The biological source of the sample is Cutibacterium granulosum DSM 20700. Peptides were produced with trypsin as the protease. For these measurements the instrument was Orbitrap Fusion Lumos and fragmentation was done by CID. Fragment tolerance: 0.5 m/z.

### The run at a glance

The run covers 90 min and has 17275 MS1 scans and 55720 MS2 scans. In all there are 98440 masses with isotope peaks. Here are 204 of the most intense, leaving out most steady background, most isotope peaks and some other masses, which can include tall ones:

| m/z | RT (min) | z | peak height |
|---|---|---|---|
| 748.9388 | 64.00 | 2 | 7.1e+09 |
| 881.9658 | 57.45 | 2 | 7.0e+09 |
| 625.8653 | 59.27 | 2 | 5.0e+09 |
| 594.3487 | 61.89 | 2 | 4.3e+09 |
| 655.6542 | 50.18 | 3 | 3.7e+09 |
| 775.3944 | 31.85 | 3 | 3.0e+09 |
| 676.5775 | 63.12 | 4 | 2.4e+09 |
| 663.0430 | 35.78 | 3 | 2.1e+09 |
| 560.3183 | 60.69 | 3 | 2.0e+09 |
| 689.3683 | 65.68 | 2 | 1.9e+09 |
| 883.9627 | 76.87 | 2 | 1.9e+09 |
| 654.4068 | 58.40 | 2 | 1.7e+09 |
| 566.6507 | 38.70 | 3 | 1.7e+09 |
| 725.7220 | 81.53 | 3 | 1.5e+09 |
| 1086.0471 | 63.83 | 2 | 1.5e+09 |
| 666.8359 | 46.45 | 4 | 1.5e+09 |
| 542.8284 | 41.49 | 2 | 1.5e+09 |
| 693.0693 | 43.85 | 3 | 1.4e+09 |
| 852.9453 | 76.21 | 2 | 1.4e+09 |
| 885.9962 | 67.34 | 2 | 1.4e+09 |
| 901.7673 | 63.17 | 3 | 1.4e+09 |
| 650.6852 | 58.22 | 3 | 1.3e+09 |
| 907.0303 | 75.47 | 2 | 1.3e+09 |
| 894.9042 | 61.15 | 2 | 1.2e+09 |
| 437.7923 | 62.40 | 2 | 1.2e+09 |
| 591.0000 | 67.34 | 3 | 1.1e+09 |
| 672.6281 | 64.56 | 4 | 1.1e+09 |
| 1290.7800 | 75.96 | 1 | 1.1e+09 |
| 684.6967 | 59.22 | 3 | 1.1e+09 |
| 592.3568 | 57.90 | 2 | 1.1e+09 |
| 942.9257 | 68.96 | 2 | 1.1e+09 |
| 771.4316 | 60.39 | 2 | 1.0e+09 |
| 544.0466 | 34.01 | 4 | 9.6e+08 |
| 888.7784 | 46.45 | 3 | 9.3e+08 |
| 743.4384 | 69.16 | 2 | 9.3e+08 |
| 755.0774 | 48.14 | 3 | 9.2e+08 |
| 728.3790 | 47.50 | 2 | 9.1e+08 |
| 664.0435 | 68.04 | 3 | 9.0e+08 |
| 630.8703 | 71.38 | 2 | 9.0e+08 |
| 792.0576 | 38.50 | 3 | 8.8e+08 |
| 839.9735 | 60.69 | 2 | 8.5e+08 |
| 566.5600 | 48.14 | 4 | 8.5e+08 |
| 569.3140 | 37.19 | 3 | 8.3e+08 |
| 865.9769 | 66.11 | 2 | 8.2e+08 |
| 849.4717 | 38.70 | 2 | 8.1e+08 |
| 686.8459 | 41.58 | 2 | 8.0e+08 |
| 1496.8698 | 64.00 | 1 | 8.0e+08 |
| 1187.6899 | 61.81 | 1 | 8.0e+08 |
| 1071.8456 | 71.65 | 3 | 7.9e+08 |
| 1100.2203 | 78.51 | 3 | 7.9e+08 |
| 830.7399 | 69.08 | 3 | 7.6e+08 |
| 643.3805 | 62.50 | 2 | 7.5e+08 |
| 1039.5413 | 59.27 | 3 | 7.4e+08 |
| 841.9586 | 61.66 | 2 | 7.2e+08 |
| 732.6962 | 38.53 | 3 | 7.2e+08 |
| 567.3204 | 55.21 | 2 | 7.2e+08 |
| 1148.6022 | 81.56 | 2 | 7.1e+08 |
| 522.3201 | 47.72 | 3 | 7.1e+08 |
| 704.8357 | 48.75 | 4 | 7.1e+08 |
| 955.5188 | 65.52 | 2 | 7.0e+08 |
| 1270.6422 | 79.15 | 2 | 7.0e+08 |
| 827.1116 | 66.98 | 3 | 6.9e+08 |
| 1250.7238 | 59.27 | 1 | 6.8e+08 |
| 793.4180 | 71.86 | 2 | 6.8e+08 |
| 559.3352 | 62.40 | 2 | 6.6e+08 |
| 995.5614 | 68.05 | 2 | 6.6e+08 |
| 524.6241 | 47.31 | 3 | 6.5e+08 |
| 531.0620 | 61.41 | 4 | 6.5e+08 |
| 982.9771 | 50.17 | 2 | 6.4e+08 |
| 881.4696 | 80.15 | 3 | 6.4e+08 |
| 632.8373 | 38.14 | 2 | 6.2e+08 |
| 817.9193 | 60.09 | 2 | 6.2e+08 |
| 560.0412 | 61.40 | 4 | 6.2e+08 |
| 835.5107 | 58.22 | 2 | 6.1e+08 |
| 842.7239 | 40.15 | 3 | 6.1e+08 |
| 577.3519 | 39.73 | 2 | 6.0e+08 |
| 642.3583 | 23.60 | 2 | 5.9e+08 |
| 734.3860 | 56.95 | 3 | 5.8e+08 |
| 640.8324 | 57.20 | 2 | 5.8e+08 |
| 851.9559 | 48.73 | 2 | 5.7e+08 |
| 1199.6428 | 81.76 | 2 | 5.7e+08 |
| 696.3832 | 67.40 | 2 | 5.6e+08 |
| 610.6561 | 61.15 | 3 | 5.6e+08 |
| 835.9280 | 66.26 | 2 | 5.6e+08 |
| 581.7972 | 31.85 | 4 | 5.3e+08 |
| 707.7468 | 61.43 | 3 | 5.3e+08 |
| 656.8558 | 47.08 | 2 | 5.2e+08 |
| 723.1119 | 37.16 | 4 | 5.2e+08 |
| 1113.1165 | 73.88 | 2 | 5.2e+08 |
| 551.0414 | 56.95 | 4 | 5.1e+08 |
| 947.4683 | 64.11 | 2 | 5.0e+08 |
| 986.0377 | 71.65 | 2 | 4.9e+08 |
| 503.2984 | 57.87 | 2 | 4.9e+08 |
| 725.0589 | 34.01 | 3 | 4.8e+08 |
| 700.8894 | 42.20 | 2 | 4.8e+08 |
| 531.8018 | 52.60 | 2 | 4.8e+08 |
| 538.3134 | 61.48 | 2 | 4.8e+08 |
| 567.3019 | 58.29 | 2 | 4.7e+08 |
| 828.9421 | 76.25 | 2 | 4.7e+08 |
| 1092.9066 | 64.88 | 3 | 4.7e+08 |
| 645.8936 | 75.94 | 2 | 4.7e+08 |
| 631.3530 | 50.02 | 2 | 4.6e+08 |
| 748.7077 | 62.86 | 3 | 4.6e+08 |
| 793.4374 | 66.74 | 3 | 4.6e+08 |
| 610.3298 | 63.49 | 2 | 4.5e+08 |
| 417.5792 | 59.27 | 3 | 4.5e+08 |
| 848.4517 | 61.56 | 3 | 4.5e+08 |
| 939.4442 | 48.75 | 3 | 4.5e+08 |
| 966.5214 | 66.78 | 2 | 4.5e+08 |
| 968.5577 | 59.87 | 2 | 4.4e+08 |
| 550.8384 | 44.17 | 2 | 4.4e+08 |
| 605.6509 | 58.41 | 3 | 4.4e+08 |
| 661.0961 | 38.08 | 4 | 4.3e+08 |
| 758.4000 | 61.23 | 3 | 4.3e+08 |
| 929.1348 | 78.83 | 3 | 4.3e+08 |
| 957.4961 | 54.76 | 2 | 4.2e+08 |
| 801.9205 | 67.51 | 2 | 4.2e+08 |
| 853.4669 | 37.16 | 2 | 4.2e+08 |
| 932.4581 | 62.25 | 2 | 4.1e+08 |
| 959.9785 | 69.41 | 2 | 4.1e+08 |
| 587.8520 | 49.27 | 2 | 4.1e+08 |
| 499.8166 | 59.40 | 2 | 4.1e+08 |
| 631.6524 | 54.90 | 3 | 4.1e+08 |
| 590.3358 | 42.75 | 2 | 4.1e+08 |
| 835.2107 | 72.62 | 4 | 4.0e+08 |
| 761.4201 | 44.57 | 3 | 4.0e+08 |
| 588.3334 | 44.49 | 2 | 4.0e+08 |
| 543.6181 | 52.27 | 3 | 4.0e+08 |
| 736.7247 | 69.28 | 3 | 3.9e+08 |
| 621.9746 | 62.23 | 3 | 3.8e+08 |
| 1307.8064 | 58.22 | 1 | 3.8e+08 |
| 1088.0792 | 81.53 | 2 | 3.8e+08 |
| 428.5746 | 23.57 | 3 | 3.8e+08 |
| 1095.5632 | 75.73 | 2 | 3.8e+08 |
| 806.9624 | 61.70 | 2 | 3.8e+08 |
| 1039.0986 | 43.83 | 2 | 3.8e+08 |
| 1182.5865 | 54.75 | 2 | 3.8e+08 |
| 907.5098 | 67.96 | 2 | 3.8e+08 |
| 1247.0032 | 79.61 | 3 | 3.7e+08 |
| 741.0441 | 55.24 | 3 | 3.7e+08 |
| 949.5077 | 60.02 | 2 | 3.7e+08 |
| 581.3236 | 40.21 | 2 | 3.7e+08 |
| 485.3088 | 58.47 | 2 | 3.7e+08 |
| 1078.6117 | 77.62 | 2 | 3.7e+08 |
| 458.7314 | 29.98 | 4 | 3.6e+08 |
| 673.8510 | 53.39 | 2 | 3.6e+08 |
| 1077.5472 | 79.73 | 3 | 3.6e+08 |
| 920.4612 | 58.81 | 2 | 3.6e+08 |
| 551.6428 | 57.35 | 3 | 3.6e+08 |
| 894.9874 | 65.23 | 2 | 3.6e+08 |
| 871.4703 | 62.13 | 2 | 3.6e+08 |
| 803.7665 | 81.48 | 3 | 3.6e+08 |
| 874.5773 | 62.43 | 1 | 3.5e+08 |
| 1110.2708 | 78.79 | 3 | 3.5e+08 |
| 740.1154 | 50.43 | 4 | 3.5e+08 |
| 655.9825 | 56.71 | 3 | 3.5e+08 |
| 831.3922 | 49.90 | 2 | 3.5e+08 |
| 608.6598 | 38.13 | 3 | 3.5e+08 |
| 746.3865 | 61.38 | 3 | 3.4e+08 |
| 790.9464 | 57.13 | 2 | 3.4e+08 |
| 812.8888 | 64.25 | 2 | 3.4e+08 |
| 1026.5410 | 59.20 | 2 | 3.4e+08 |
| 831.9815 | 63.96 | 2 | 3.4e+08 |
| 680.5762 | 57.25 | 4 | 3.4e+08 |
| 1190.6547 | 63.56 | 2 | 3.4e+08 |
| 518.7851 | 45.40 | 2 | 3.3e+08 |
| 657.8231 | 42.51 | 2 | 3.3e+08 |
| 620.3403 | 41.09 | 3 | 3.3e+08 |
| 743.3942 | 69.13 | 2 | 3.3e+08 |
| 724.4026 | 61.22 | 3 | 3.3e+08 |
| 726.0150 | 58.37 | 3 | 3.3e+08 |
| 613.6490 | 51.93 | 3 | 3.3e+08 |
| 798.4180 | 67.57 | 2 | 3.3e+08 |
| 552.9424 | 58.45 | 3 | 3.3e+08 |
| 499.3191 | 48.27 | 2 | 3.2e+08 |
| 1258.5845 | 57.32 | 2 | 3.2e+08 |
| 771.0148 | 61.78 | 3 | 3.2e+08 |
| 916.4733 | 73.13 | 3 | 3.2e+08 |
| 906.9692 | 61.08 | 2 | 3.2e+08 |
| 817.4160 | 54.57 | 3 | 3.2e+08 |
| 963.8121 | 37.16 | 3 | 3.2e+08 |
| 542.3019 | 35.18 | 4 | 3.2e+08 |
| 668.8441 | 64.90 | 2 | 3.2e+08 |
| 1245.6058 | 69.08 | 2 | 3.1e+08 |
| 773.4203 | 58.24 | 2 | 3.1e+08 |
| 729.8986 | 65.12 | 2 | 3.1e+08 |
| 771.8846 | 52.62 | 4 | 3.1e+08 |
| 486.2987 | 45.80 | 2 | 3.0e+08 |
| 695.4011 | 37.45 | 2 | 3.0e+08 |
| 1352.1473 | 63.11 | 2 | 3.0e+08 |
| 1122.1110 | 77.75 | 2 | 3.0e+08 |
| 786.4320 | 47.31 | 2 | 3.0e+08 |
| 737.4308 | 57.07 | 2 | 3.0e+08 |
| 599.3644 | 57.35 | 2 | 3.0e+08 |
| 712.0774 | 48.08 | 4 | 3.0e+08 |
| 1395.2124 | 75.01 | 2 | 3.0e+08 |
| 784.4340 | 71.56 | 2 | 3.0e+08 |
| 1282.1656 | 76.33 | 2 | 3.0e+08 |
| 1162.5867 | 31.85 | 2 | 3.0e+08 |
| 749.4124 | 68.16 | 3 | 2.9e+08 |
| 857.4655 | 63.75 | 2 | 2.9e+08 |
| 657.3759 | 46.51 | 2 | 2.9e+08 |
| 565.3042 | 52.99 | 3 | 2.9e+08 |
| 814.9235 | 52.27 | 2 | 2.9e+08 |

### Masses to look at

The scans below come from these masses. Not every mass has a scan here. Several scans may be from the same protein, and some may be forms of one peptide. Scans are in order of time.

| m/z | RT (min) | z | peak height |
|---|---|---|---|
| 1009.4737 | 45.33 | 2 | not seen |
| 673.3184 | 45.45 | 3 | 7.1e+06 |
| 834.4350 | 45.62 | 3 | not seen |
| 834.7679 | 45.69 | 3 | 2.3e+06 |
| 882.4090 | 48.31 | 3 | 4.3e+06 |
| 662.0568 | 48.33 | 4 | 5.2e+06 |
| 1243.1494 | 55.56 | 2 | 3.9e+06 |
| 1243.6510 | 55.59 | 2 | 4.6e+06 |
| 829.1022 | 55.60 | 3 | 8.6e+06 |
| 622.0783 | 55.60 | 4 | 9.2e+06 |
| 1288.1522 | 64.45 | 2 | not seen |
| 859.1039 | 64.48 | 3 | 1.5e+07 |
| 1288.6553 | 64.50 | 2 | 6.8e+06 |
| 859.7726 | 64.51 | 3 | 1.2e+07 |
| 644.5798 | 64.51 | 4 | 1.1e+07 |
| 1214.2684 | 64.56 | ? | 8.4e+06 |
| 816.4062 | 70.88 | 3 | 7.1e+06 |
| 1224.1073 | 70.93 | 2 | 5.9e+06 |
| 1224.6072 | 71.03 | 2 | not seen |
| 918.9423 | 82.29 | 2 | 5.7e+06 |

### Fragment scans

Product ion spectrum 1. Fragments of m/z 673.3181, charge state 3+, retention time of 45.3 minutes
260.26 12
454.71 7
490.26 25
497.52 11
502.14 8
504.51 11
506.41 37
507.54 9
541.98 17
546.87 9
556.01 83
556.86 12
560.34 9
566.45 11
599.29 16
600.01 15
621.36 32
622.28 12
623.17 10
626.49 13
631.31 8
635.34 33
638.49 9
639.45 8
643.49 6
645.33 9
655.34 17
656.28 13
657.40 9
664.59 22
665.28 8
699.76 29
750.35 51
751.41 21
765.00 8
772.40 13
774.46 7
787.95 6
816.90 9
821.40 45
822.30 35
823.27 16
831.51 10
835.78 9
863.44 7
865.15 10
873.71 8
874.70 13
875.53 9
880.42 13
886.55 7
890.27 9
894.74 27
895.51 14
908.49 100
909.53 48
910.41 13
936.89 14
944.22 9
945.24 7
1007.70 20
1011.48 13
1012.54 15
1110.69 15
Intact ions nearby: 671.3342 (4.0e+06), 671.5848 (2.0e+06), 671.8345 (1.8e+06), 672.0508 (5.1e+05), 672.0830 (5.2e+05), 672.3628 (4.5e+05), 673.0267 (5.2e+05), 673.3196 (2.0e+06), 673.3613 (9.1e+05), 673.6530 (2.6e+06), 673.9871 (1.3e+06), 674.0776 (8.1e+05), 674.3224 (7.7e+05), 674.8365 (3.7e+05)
Proposed peptide: MVGRPGYSYVSAEMDDIK
Match confidence: 0.99
Source protein: Aminopeptidase (L860_01605, A0A9X5R1N6)
Identified fragments: y2 = 260.26, y8^2+ = 454.71, y4 = 490.26, b9-18^2+ = 497.52, y9^2+ = 504.51, b9^2+ = 506.41, b10-18^2+ = 546.87, b10^2+ = 556.01, b11^2+ = 599.29, y5 = 621.36, y5 isotope = 622.28, y6 = 750.35, y6 isotope = 751.41, b14^2+ = 765.00, y14^2+ = 787.95, y7 = 821.40, y16^2+ = 894.74, y8 = 908.49, y8 isotope = 909.53, y17^2+ = 944.22, b9 = 1011.48, b10 = 1110.69

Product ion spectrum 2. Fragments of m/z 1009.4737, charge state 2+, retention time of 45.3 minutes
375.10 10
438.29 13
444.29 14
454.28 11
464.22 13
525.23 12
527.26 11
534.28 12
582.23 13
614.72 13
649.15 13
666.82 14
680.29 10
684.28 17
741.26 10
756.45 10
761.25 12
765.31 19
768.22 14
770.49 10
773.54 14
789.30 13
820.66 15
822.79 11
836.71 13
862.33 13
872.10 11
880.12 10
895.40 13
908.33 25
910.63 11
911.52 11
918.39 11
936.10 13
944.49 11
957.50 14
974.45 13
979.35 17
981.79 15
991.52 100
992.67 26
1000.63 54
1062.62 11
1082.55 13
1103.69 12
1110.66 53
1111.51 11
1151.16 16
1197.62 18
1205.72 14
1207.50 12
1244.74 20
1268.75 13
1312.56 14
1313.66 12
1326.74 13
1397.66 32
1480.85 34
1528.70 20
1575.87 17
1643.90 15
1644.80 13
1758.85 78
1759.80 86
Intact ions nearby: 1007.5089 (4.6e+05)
Proposed peptide: MVGRPGYSYVSAEMDDIK
Match confidence: 0.99
Source protein: Aminopeptidase (L860_01605, A0A9X5R1N6)
Identified fragments: b4 = 444.29, b16^2+ = 880.12, y8 = 908.33, p-18^2+ = 1000.63, a10 = 1082.55, b10 = 1110.66, b10 isotope = 1111.51, b11 = 1197.62, b12 = 1268.75, b13 = 1397.66, b14 = 1528.70, b15 = 1643.90, b15 isotope = 1644.80, b16 = 1758.85, b16 isotope = 1759.80

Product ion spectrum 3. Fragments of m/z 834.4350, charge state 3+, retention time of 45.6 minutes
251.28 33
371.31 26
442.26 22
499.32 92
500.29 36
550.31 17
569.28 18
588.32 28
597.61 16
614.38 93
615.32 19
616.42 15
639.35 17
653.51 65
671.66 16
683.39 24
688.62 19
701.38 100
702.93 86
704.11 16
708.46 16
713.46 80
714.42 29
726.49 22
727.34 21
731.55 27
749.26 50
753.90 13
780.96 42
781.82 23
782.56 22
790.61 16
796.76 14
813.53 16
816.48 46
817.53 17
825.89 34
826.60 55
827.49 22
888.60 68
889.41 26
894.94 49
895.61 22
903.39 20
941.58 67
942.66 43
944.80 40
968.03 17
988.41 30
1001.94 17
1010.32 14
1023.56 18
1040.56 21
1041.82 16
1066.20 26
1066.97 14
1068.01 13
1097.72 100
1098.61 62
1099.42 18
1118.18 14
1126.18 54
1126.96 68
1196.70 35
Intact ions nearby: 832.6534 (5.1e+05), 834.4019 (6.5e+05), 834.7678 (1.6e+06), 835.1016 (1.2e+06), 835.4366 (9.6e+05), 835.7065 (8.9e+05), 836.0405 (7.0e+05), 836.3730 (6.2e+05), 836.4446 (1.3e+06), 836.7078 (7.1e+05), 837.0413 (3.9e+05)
Proposed peptide: LHETSPTHAM[+15.9949]ALVGVDLVDGAPVR
Match confidence: 0.99
Source protein: Aminopeptidase (L860_01605, A0A9X5R1N6)
Identified fragments: b2 = 251.28, y3 = 371.31, y4 = 442.26, y5 = 499.32, y5 isotope = 500.29, b5-18 = 550.31, y6 = 614.38, y6 isotope = 615.32, b12^2+ = 653.51, b13^2+ = 702.93, y7 = 713.46, y7 isotope = 714.42, b14^2+ = 731.55, b15^2+ = 780.96, y8 = 826.60, y8 isotope = 827.49, b17^2+ = 894.94, b8 = 903.39, y9 = 941.58, y9 isotope = 942.66, b18^2+ = 944.80, b19^2+ or y20-18^2+ = 1001.94, y10 = 1040.56, b21^2+ = 1066.20, y11 = 1097.72, y11 isotope = 1098.61, y22^2+ = 1126.18, y12 = 1196.70

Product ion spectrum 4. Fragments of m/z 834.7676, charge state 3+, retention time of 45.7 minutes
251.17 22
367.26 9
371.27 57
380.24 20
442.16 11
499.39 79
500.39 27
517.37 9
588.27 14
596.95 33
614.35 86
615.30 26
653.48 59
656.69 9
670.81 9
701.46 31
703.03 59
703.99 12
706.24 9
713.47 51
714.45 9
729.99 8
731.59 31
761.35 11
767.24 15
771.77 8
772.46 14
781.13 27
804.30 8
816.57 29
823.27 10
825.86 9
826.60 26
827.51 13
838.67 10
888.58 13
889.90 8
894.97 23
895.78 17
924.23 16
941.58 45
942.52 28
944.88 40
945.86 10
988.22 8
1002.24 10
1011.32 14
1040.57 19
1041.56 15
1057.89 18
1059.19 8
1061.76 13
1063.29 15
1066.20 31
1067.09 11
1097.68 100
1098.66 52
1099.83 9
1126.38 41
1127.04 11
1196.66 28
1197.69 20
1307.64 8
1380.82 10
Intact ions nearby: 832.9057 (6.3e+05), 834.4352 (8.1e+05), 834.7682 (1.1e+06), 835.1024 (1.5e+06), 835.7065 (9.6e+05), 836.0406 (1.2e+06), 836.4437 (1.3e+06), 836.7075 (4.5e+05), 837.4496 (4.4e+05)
Proposed peptide: LHETSPTHAM[+15.9949]ALVGVDLVDGAPVR picked at isotope +1
Match confidence: 0.99
Source protein: Aminopeptidase (L860_01605, A0A9X5R1N6)
Identified fragments: b2 = 251.17, y3 = 371.27, b3 = 380.24, y5 = 499.39, y5 isotope = 500.39, b11^2+ = 596.95, y6 = 614.35, y6 isotope = 615.30, b12^2+ = 653.48, b13^2+ = 703.03, y7 = 713.47, y7 isotope = 714.45, b14^2+ = 731.59, b15^2+ = 781.13, y8 = 826.60, y8 isotope = 827.51, b16^2+ = 838.67, b17^2+ = 894.97, y9 = 941.58, y9 isotope = 942.52, b18^2+ = 944.88, b19^2+ or y20-18^2+ = 1002.24, y20^2+ = 1011.32, y10 = 1040.57, y10 isotope = 1041.56, y21^2+ = 1061.76, b21^2+ = 1066.20, y11 = 1097.68, y11 isotope = 1098.66, y22^2+ = 1126.38, y12 = 1196.66, y12 isotope = 1197.69, y14 = 1380.82

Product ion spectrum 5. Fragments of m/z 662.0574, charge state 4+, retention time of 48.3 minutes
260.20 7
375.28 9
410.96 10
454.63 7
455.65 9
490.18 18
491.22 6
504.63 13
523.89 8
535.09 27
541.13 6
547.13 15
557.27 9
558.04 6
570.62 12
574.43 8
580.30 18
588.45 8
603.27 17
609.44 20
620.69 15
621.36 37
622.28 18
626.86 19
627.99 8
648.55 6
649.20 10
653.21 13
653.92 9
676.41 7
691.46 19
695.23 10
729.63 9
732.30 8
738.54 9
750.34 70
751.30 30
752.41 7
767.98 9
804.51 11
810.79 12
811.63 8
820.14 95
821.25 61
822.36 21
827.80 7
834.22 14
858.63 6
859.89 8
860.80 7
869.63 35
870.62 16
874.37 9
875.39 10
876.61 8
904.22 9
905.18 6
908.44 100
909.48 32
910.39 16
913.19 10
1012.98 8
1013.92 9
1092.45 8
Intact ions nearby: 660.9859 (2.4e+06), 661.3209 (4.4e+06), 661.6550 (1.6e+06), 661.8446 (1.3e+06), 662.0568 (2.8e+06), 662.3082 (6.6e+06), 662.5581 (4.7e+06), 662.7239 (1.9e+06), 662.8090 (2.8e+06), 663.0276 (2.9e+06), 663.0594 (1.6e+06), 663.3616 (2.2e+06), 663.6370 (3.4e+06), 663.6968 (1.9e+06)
Against scan 1, this peptide measures about 627.27 Da heavier. Recurring here: that scan's y2, y4, y5, y6, y8 and y8^2+. Moved by the same mass, divided by the ion's charge: scan 1's b9^2+ to 820.14 (b14^2+ here), b10^2+ to 869.63 (b15^2+ here), b11^2+ to 913.19 (b16^2+ here).
Proposed peptide: EHTPYMVGRPGYSYVSAEMDDIK
Match confidence: 0.99
Source protein: Aminopeptidase (L860_01605, A0A9X5R1N6)
Identified fragments: y2 = 260.20, y3 = 375.28, y8^2+ = 454.63, y4 = 490.18, y4 isotope = 491.22, b14^3+ = 547.13, y5-18 or b16-18^3+ = 603.27, y5 = 621.36, y5 isotope = 622.28, b12^2+ = 695.23, y6-18 = 732.30, b13^2+ = 738.54, y6 = 750.34, y6 isotope = 751.30, b14^2+ = 820.14, b7 = 858.63, b15^2+ = 869.63, y8 = 908.44, y8 isotope = 909.48, b16^2+ = 913.19, b18^2+ = 1012.98

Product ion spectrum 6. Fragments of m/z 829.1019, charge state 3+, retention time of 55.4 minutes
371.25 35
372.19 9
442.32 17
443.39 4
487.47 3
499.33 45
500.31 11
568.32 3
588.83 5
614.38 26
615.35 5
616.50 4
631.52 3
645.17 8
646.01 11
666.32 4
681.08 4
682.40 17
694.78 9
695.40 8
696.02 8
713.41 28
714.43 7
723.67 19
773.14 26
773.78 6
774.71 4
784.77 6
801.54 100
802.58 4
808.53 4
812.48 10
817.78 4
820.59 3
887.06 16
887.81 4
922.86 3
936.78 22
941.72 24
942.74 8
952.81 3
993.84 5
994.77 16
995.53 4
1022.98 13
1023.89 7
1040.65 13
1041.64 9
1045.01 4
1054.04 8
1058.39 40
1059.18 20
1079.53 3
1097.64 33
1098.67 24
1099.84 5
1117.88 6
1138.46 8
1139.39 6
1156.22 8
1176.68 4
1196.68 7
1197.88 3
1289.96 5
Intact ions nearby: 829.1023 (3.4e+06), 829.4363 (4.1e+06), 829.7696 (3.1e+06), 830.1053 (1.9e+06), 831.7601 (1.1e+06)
Relative to scan 3, the neutral mass is about 16.00 Da lighter. The peaks in common include that scan's y4, y5, y6, y7, y9, y10, y11 and y12. Moved by the same mass, divided by the ion's charge: that scan's b12^2+ to 645.17, b13^2+ to 694.78, b14^2+ to 723.67, b15^2+ to 773.14, b17^2+ to 887.06.
Proposed peptide: LHETSPTHAMALVGVDLVDGAPVR
Match confidence: 0.99
Source protein: Aminopeptidase (L860_01605, A0A9X5R1N6)
Identified fragments: y3 = 371.25, y3 isotope = 372.19, y4 = 442.32, y4 isotope = 443.39, y5 = 499.33, y5 isotope = 500.31, b5 = 568.32, b11^2+ = 588.83, y6 = 614.38, y6 isotope = 615.35, b12^2+ = 645.17, b13^2+ = 694.78, y7 = 713.41, b14^2+ = 723.67, b15^2+ = 773.14, y8-18 = 808.53, b17^2+ = 887.06, b18^2+ = 936.78, y9 = 941.72, y9 isotope = 942.74, b20^2+ = 1022.98, y10 = 1040.65, y10 isotope = 1041.64, b21^2+ = 1058.39, y11-18 = 1079.53, y11 = 1097.64, y11 isotope = 1098.67, b23^2+ = 1156.22, b11 = 1176.68, y12 = 1196.68

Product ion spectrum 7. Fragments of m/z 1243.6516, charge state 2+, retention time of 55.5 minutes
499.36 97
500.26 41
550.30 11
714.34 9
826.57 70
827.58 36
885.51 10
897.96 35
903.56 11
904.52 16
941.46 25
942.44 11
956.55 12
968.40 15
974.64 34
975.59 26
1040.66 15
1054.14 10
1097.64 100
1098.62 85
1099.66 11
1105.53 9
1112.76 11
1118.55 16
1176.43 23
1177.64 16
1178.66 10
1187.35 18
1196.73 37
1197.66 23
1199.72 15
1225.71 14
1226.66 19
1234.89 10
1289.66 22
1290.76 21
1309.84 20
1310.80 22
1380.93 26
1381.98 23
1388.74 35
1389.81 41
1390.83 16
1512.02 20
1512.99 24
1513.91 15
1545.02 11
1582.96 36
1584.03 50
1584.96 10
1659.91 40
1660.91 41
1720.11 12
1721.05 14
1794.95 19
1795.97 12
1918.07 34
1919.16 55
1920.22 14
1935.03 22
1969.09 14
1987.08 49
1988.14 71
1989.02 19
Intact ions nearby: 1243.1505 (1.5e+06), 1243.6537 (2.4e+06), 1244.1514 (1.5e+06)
Proposed peptide: LHETSPTHAMALVGVDLVDGAPVR picked at isotope +1
Match confidence: 0.99
Source protein: Aminopeptidase (L860_01605, A0A9X5R1N6)
Identified fragments: y5 = 499.36, y5 isotope = 500.26, b5-18 = 550.30, y8 = 826.57, y8 isotope = 827.58, b8-18 = 885.51, b8 = 903.56, y9 = 941.46, y9 isotope = 942.44, b9-18 = 956.55, b9 = 974.64, b9 isotope = 975.59, y10 = 1040.66, y11 = 1097.64, y11 isotope = 1098.62, b10 = 1105.53, y12 = 1196.73, y12 isotope = 1197.66, b12 = 1289.66, b12 isotope = 1290.76, y13 = 1309.84, y14 = 1380.93, y14 isotope = 1381.98, b13 = 1388.74, y15 = 1512.02, y16 = 1582.96, b16 = 1659.91, b16 isotope = 1660.91, y17 = 1720.11, y17 isotope = 1721.05, y19 = 1918.07, b19-18 = 1969.09, b19 = 1987.08, y20-17 = 1988.14, y20-17 isotope = 1989.02

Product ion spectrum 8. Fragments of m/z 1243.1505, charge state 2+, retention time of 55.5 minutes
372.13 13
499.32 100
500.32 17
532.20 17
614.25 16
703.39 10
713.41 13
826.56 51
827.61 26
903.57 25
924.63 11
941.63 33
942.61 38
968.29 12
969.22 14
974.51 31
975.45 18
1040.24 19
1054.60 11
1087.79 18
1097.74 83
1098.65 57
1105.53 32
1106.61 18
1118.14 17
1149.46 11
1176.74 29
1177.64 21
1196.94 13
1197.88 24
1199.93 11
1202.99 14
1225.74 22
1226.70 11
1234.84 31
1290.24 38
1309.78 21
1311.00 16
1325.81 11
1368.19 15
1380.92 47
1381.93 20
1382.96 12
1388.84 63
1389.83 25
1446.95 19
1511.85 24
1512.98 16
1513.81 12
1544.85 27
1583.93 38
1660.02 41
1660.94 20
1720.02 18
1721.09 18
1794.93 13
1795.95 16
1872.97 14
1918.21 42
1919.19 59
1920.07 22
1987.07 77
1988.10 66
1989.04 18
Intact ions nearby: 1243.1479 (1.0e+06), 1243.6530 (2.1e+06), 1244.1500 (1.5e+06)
The same neutral mass as scan 6, at another charge and at about the same time. Recurring here: that scan's b11, y5, y6, y7, y9, y11 and y12.
Proposed peptide: LHETSPTHAMALVGVDLVDGAPVR
Match confidence: 0.99
Source protein: Aminopeptidase (L860_01605, A0A9X5R1N6)
Identified fragments: y5 = 499.32, y5 isotope = 500.32, y6 = 614.25, y7 = 713.41, y8 = 826.56, y8 isotope = 827.61, b8 = 903.57, y9-17 = 924.63, y9 = 941.63, b9 = 974.51, b9 isotope = 975.45, b10-18 = 1087.79, y11 = 1097.74, y11 isotope = 1098.65, b10 = 1105.53, b10 isotope = 1106.61, y22^2+ = 1118.14, b11 = 1176.74, b11 isotope = 1177.64, y12 = 1196.94, y13 = 1309.78, y14 = 1380.92, y14 isotope = 1381.93, b13 = 1388.84, b13 isotope = 1389.83, y15 = 1511.85, y15 isotope = 1512.98, b15 = 1544.85, b16 = 1660.02, b16 isotope = 1660.94, y17 = 1720.02, y17 isotope = 1721.09, y19 = 1918.21, y19 isotope = 1919.19, b19 = 1987.07, b19 isotope = 1988.10

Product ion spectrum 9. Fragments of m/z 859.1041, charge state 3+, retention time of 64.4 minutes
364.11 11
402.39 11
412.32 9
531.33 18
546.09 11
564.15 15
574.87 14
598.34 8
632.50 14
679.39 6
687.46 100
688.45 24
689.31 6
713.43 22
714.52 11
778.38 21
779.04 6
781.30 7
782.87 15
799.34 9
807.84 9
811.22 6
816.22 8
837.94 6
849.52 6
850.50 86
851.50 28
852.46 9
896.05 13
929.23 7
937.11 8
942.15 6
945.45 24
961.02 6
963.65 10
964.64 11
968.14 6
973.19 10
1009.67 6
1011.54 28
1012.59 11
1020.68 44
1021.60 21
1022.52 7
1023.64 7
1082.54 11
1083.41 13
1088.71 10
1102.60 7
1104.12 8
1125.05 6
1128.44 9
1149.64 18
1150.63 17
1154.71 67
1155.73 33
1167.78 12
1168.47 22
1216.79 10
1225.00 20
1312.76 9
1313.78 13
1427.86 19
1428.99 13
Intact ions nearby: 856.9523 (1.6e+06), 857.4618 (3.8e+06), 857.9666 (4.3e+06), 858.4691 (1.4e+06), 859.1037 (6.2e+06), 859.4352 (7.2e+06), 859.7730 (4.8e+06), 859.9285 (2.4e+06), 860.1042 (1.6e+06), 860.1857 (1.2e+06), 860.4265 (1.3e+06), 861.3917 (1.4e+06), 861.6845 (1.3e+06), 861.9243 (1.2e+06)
Proposed peptide: KLGIWDANLHDYEGLYGVELNR
Match confidence: 0.99
Source protein: Aminopeptidase (L860_01605, A0A9X5R1N6)
Identified fragments: y3 = 402.39, b4 = 412.32, y4 = 531.33, b10^2+ = 574.87, b5 = 598.34, b11^2+ = 632.50, y6 = 687.46, y6 isotope = 688.45, b6 = 713.43, b13^2+ = 778.38, y13^2+ = 782.87, y7 = 850.50, y7 isotope = 851.50, b16^2+ or y8-18 = 945.45, y8 = 963.65, b17-18^2+ = 964.64, b9 = 1011.54, b9 isotope = 1012.59, y9 = 1020.68, y9 isotope = 1021.60, y18^2+ = 1082.54, y10 = 1149.64, y10 isotope = 1150.63, y20^2+ = 1167.78, y11 = 1312.76, y12 = 1427.86, y12 isotope = 1428.99

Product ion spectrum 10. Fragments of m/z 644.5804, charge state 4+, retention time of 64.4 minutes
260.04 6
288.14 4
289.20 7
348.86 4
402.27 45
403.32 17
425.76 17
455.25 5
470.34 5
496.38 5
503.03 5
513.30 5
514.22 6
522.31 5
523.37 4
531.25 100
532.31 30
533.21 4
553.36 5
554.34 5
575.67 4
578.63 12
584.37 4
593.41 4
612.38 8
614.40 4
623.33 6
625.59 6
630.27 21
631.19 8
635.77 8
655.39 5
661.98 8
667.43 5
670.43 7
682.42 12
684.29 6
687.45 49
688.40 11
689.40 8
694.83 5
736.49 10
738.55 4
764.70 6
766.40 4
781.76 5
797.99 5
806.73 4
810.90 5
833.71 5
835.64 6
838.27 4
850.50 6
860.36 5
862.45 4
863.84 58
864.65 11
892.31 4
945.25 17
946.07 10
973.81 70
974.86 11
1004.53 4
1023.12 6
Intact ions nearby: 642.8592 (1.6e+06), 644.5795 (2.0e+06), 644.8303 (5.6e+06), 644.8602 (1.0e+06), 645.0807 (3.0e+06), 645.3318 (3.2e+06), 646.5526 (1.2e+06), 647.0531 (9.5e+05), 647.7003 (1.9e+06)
The same neutral mass as scan 9, at another charge and at about the same time. Shared peaks include scan 9's y3, y4, y6 and y7.
Proposed peptide: KLGIWDANLHDYEGLYGVELNR
Match confidence: 0.90
Source protein: Aminopeptidase (L860_01605, A0A9X5R1N6)
Identified fragments: y2 = 289.20, y3 = 402.27, y3 isotope = 403.32, y7^2+ = 425.76, y4-18 = 513.30, y4 = 531.25, y4 isotope = 532.31, y5-18 = 612.38, y5 = 630.27, y5 isotope = 631.19, b18^3+ = 682.42, y6 = 687.45, y6 isotope = 688.40, b7-18 = 766.40, y7 = 850.50, b15^2+ = 863.84, b16^2+ = 945.25, b17^2+ = 973.81, b18^2+ = 1023.12

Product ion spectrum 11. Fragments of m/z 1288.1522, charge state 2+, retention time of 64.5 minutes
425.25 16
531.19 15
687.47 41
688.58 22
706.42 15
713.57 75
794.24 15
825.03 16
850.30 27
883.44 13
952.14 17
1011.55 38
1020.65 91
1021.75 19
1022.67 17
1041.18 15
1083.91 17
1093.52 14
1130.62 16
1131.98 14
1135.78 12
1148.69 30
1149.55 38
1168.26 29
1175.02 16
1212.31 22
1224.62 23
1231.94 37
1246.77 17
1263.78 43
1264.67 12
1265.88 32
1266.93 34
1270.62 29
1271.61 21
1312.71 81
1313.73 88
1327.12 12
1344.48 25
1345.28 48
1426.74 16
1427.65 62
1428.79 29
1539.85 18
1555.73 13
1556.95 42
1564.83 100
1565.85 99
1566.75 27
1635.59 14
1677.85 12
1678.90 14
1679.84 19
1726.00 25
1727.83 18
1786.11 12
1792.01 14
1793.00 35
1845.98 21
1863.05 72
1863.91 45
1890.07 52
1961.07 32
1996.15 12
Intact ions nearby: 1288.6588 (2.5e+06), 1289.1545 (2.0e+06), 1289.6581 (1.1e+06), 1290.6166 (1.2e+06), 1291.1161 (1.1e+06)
Same neutral mass as scan 9, in a different charge state and at about the same time. Recurring here: scan 9's b6, b9, y6, y9, y10, y11 and y12.
Proposed peptide: KLGIWDANLHDYEGLYGVELNR
Match confidence: 0.99
Source protein: Aminopeptidase (L860_01605, A0A9X5R1N6)
Identified fragments: y6 = 687.47, y6 isotope = 688.58, b6 = 713.57, b9 = 1011.55, y9 = 1020.65, y9 isotope = 1021.75, b10-18 = 1130.62, b10 = 1148.69, y10 = 1149.55, b11-17 = 1246.77, b11 = 1263.78, b11 isotope = 1264.67, y11 = 1312.71, b12 = 1426.74, y12 = 1427.65, y12 isotope = 1428.79, b13 = 1555.73, y13 = 1564.83, y13 isotope = 1565.85, y14 = 1677.85, y14 isotope = 1678.90, b15 = 1726.00, y15 = 1792.01, y16-17 = 1845.98, y16 = 1863.05, y16 isotope = 1863.91

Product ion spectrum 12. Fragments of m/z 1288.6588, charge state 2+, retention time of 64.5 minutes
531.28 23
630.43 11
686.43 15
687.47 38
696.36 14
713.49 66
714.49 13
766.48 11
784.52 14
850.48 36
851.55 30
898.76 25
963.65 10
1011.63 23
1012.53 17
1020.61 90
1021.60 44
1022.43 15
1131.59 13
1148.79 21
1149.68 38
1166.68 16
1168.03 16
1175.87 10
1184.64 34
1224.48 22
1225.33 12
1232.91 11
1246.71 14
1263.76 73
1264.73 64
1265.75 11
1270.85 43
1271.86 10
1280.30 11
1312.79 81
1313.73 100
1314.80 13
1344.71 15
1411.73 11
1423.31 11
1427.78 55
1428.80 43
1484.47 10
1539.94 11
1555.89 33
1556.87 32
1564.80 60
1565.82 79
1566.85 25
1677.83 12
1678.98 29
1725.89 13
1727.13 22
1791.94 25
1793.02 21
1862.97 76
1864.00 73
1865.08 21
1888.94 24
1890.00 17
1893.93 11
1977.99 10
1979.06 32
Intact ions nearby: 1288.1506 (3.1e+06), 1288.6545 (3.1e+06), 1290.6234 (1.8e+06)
Proposed peptide: KLGIWDANLHDYEGLYGVELNR picked at isotope +1
Match confidence: 0.99
Source protein: Aminopeptidase (L860_01605, A0A9X5R1N6)
Identified fragments: y4 = 531.28, y5 = 630.43, y6 = 687.47, b6-17 = 696.36, b6 = 713.49, b6 isotope = 714.49, b7-18 = 766.48, b7 = 784.52, y7 = 850.48, y8 = 963.65, b9 = 1011.63, b9 isotope = 1012.53, y9 = 1020.61, y9 isotope = 1021.60, b10-17 or y10-18 = 1131.59, b10 = 1148.79, y10 = 1149.68, y21^2+ = 1224.48, b11-17 = 1246.71, b11 = 1263.76, b11 isotope = 1264.73, y11 = 1312.79, y12 = 1427.78, y12 isotope = 1428.80, b13 = 1555.89, b13 isotope = 1556.87, y13 = 1564.80, y14 = 1677.83, b15 = 1725.89, y15 = 1791.94, y15 isotope = 1793.02, y16 = 1862.97, y16 isotope = 1864.00, b16 = 1888.94, b16 isotope = 1890.00, y17 = 1977.99

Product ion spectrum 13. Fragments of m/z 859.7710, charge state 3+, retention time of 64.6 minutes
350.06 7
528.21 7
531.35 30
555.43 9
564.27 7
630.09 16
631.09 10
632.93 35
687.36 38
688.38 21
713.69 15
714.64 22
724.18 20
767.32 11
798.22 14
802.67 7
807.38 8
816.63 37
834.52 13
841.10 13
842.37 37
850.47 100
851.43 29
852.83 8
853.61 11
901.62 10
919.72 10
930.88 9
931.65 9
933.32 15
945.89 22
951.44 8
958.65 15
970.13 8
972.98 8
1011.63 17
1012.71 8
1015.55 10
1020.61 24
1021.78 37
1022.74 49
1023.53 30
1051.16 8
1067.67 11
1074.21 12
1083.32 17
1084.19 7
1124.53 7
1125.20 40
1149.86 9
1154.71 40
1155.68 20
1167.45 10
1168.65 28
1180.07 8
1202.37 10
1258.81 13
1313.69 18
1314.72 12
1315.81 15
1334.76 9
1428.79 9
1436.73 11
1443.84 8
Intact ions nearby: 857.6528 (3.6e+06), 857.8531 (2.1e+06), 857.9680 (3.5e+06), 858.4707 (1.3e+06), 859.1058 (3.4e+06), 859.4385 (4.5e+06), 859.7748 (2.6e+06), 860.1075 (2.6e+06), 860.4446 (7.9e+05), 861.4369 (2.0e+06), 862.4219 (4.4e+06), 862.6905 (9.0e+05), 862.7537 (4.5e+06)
Proposed peptide: KLGIWDAN[+0.9840]LHDYEGLYGVELNR picked at isotope +1
Match confidence: 0.50
Also possible: KLGIWDANLHDYEGLYGVELNR picked at isotope +2 0.40
The 1 Da shift has two readings: isotope or deamidation.
Source protein: Aminopeptidase (L860_01605, A0A9X5R1N6)
Identified fragments under the best match: y4 = 531.35, b11^2+ = 632.93, y6 = 687.36, y6 isotope = 688.38, y12^2+ or b12^2+ = 714.64, b14^2+ = 807.38, y7 = 850.47, y7 isotope = 851.43, p-18^3+ = 853.61, b16^2+ = 945.89, y9 = 1020.61, y18-18^2+ = 1074.21, y18^2+ = 1083.32

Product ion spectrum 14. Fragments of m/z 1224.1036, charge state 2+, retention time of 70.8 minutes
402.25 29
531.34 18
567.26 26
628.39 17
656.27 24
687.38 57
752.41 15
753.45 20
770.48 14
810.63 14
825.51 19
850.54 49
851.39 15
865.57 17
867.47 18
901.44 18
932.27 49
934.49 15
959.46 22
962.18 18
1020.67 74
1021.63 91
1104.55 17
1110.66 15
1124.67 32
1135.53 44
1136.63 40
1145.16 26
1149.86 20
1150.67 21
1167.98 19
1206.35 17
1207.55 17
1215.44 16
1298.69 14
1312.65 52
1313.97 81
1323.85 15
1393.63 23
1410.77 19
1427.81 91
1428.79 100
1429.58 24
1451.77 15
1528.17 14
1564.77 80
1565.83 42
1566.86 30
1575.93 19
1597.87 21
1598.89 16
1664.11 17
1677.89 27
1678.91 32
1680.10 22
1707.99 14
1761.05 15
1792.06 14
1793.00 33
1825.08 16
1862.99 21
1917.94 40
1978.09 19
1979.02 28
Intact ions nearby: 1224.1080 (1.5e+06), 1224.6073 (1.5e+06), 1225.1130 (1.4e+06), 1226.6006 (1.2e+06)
Compared with scan 11, the neutral mass is about 128.10 Da lighter. Shared peaks include scan 11's y6, y10, y11, y12, y13, y14, y15 and y16. Moved by the same mass: scan 11's b11 to 1135.53 (b10 here), b12 to 1298.69 (b11 here), b15 to 1597.87 (b14 here).
Proposed peptide: LGIWDANLHDYEGLYGVELNR
Match confidence: 0.99
Source protein: Aminopeptidase (L860_01605, A0A9X5R1N6)
Identified fragments: y3 = 402.25, y4 = 531.34, b5-18 = 567.26, a6 = 628.39, b6 = 656.27, y6 = 687.38, b7-18 = 752.41, b7-17 = 753.45, b7 = 770.48, y7 = 850.54, y7 isotope = 851.39, b8-18 = 865.57, y16^2+ = 932.27, y9 or b9 = 1020.67, b10 = 1135.53, b10 isotope = 1136.63, y10 = 1149.86, y20^2+ = 1167.98, p-18^2+ = 1215.44, b11 = 1298.69, y11 = 1312.65, b12-17 or y12-17 = 1410.77, y12 = 1427.81, y12 isotope = 1428.79, y13 = 1564.77, y13 isotope = 1565.83, b14 = 1597.87, b14 isotope = 1598.89, y14 = 1677.89, y14 isotope = 1678.91, b15 = 1761.05, y15 = 1792.06, y16 = 1862.99, y17 = 1978.09, y17 isotope = 1979.02

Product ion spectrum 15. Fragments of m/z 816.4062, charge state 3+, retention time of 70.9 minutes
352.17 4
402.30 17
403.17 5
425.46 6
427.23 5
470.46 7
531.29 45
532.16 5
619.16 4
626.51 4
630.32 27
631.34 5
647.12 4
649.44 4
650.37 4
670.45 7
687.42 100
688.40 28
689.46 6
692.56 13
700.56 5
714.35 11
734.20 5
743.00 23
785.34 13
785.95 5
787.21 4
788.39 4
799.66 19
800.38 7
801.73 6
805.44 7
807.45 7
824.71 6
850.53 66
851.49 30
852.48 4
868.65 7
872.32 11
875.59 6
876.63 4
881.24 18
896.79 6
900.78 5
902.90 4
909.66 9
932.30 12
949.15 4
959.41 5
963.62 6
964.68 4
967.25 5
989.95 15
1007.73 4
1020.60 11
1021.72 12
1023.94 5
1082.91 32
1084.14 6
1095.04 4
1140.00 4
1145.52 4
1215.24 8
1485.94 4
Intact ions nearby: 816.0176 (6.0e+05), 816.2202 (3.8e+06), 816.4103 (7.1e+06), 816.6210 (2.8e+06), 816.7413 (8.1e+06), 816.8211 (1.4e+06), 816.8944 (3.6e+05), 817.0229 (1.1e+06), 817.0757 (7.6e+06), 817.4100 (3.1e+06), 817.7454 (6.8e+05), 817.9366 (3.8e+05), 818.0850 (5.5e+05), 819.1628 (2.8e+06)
The same neutral mass as scan 14, at another charge and at about the same time. Shared peaks include that scan's y3, y4, y6, y7 and y16^2+.
Proposed peptide: LGIWDANLHDYEGLYGVELNR
Match confidence: 0.99
Source protein: Aminopeptidase (L860_01605, A0A9X5R1N6)
Identified fragments: y3 = 402.30, y3 isotope = 403.17, b4 = 470.46, y4 = 531.29, y4 isotope = 532.16, y5 = 630.32, y5 isotope = 631.34, y6-17 = 670.45, y6 = 687.42, y6 isotope = 688.40, y12^2+ or b12^2+ = 714.35, b13^2+ = 743.00, b14^2+ = 799.66, y7 = 850.53, y7 isotope = 851.49, b15-18^2+ or b15-17^2+ = 872.32, b15^2+ = 881.24, b16^2+ = 909.66, y16^2+ = 932.30, y8 = 963.62, y8 isotope = 964.68, y17^2+ = 989.95, y9 or b9 = 1020.60, y18^2+ = 1082.91

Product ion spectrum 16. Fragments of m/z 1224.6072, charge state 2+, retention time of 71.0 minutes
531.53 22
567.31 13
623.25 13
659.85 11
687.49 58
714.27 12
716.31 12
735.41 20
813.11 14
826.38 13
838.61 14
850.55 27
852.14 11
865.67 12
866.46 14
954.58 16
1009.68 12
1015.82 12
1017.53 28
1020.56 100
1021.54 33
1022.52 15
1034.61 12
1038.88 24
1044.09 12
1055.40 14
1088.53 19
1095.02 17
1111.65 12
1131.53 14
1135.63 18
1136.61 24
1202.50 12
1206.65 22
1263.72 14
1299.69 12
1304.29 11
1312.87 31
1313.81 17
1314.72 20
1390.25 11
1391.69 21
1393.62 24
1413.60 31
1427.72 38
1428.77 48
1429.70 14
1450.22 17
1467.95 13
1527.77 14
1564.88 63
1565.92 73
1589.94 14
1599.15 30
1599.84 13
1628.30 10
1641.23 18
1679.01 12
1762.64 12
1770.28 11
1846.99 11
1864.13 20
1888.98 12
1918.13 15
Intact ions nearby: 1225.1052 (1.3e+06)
Against scan 15, this peptide measures about 1.00 Da heavier. Shared peaks include scan 15's y4, y6 and y7.
Proposed peptide: LGIWDAN[+0.9840]LHDYEGLYGVELNR
Match confidence: 0.85
Also possible: anything else 0.15
Source protein: Aminopeptidase (L860_01605, A0A9X5R1N6)
Identified fragments: y4 = 531.53, b5-18 = 567.31, y6 = 687.49, y7 = 850.55, b8-18 = 866.46, y9 = 1020.56, b10 = 1136.61, b11 = 1299.69, y11 = 1312.87, y11 isotope = 1313.81, y12 = 1427.72, b12 = 1428.77, b12 isotope = 1429.70, y13 = 1564.88, y13 isotope = 1565.92, b14 = 1599.15, y16-17 = 1846.99, y16 = 1864.13, b17 = 1918.13

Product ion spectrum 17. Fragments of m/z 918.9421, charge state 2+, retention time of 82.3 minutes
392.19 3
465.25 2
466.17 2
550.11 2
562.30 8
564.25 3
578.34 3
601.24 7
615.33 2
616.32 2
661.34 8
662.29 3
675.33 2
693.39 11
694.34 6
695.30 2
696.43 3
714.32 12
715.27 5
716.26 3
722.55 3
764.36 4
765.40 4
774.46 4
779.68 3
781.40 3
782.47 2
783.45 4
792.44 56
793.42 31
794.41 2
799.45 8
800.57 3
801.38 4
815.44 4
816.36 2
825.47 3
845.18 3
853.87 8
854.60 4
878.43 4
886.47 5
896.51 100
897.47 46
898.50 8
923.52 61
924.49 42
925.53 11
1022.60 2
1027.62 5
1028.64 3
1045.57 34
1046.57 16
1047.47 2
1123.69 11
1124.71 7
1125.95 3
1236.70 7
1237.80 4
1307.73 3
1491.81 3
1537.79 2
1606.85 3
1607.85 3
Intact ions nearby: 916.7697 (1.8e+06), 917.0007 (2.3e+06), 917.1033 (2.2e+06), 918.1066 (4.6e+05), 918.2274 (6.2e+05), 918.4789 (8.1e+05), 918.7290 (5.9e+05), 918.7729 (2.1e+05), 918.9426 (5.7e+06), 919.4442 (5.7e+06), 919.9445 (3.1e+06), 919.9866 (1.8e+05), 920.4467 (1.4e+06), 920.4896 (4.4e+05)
Proposed peptide: DALDGELTVMPYWDVL
Match confidence: 0.99
Source protein: Aminopeptidase (L860_01605, A0A9X5R1N6)
Identified fragments: b6 = 601.24, b7-18 = 696.43, b7 = 714.32, b7 isotope = 715.27, y6-18 = 774.46, y6 = 792.44, y6 isotope = 793.42, b8 = 815.44, b8 isotope = 816.36, a9 = 886.47, b9-18 = 896.51, b9-18 isotope = 897.47, y7 = 923.52, y7 isotope = 924.49, y8 = 1022.60, b10-18 = 1027.62, b10-18 isotope = 1028.64, b10 = 1045.57, b10 isotope = 1046.57, y9 = 1123.69, y10 = 1236.70, y10 isotope = 1237.80, b13 = 1491.81, y13 = 1537.79, b14 = 1606.85, b14 isotope = 1607.85

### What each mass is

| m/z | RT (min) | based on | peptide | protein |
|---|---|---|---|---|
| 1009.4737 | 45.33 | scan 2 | MVGRPGYSYVSAEMDDIK | Aminopeptidase (A0A9X5R1N6) |
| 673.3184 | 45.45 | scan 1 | MVGRPGYSYVSAEMDDIK | Aminopeptidase (A0A9X5R1N6) |
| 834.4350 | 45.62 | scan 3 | LHETSPTHAM[+15.9949]ALVGVDLVDGAPVR | Aminopeptidase (A0A9X5R1N6) |
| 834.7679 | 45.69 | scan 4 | LHETSPTHAM[+15.9949]ALVGVDLVDGAPVR picked at isotope +1 | Aminopeptidase (A0A9X5R1N6) |
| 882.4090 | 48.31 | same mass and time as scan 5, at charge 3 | EHTPYMVGRPGYSYVSAEMDDIK | Aminopeptidase (A0A9X5R1N6) |
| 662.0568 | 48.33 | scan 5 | EHTPYMVGRPGYSYVSAEMDDIK | Aminopeptidase (A0A9X5R1N6) |
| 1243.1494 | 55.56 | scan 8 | LHETSPTHAMALVGVDLVDGAPVR | Aminopeptidase (A0A9X5R1N6) |
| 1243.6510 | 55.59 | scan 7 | LHETSPTHAMALVGVDLVDGAPVR picked at isotope +1 | Aminopeptidase (A0A9X5R1N6) |
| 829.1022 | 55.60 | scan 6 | LHETSPTHAMALVGVDLVDGAPVR | Aminopeptidase (A0A9X5R1N6) |
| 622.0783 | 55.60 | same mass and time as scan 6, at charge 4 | LHETSPTHAMALVGVDLVDGAPVR | Aminopeptidase (A0A9X5R1N6) |
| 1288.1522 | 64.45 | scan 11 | KLGIWDANLHDYEGLYGVELNR | Aminopeptidase (A0A9X5R1N6) |
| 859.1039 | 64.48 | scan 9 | KLGIWDANLHDYEGLYGVELNR | Aminopeptidase (A0A9X5R1N6) |
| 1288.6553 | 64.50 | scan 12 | KLGIWDANLHDYEGLYGVELNR picked at isotope +1 | Aminopeptidase (A0A9X5R1N6) |
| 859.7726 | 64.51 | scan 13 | KLGIWDAN[+0.9840]LHDYEGLYGVELNR picked at isotope +1 (uncertain) | Aminopeptidase (A0A9X5R1N6) |
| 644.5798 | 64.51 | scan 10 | KLGIWDANLHDYEGLYGVELNR | Aminopeptidase (A0A9X5R1N6) |
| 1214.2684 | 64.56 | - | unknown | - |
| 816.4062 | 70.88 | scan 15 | LGIWDANLHDYEGLYGVELNR | Aminopeptidase (A0A9X5R1N6) |
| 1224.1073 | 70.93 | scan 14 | LGIWDANLHDYEGLYGVELNR | Aminopeptidase (A0A9X5R1N6) |
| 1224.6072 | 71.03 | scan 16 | LGIWDAN[+0.9840]LHDYEGLYGVELNR | Aminopeptidase (A0A9X5R1N6) |
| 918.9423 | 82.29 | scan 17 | DALDGELTVMPYWDVL | Aminopeptidase (A0A9X5R1N6) |

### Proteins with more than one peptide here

- Scans 1, 2, 3, 4, 5, 6, 7, 8, 9, 10, 11, 12, 13, 14, 15, 16 and 17: 6 peptides of Aminopeptidase (L860_01605, A0A9X5R1N6). These scans cover residues 281-303, 329-350, 358-381 and 425-440 of its 440 residues.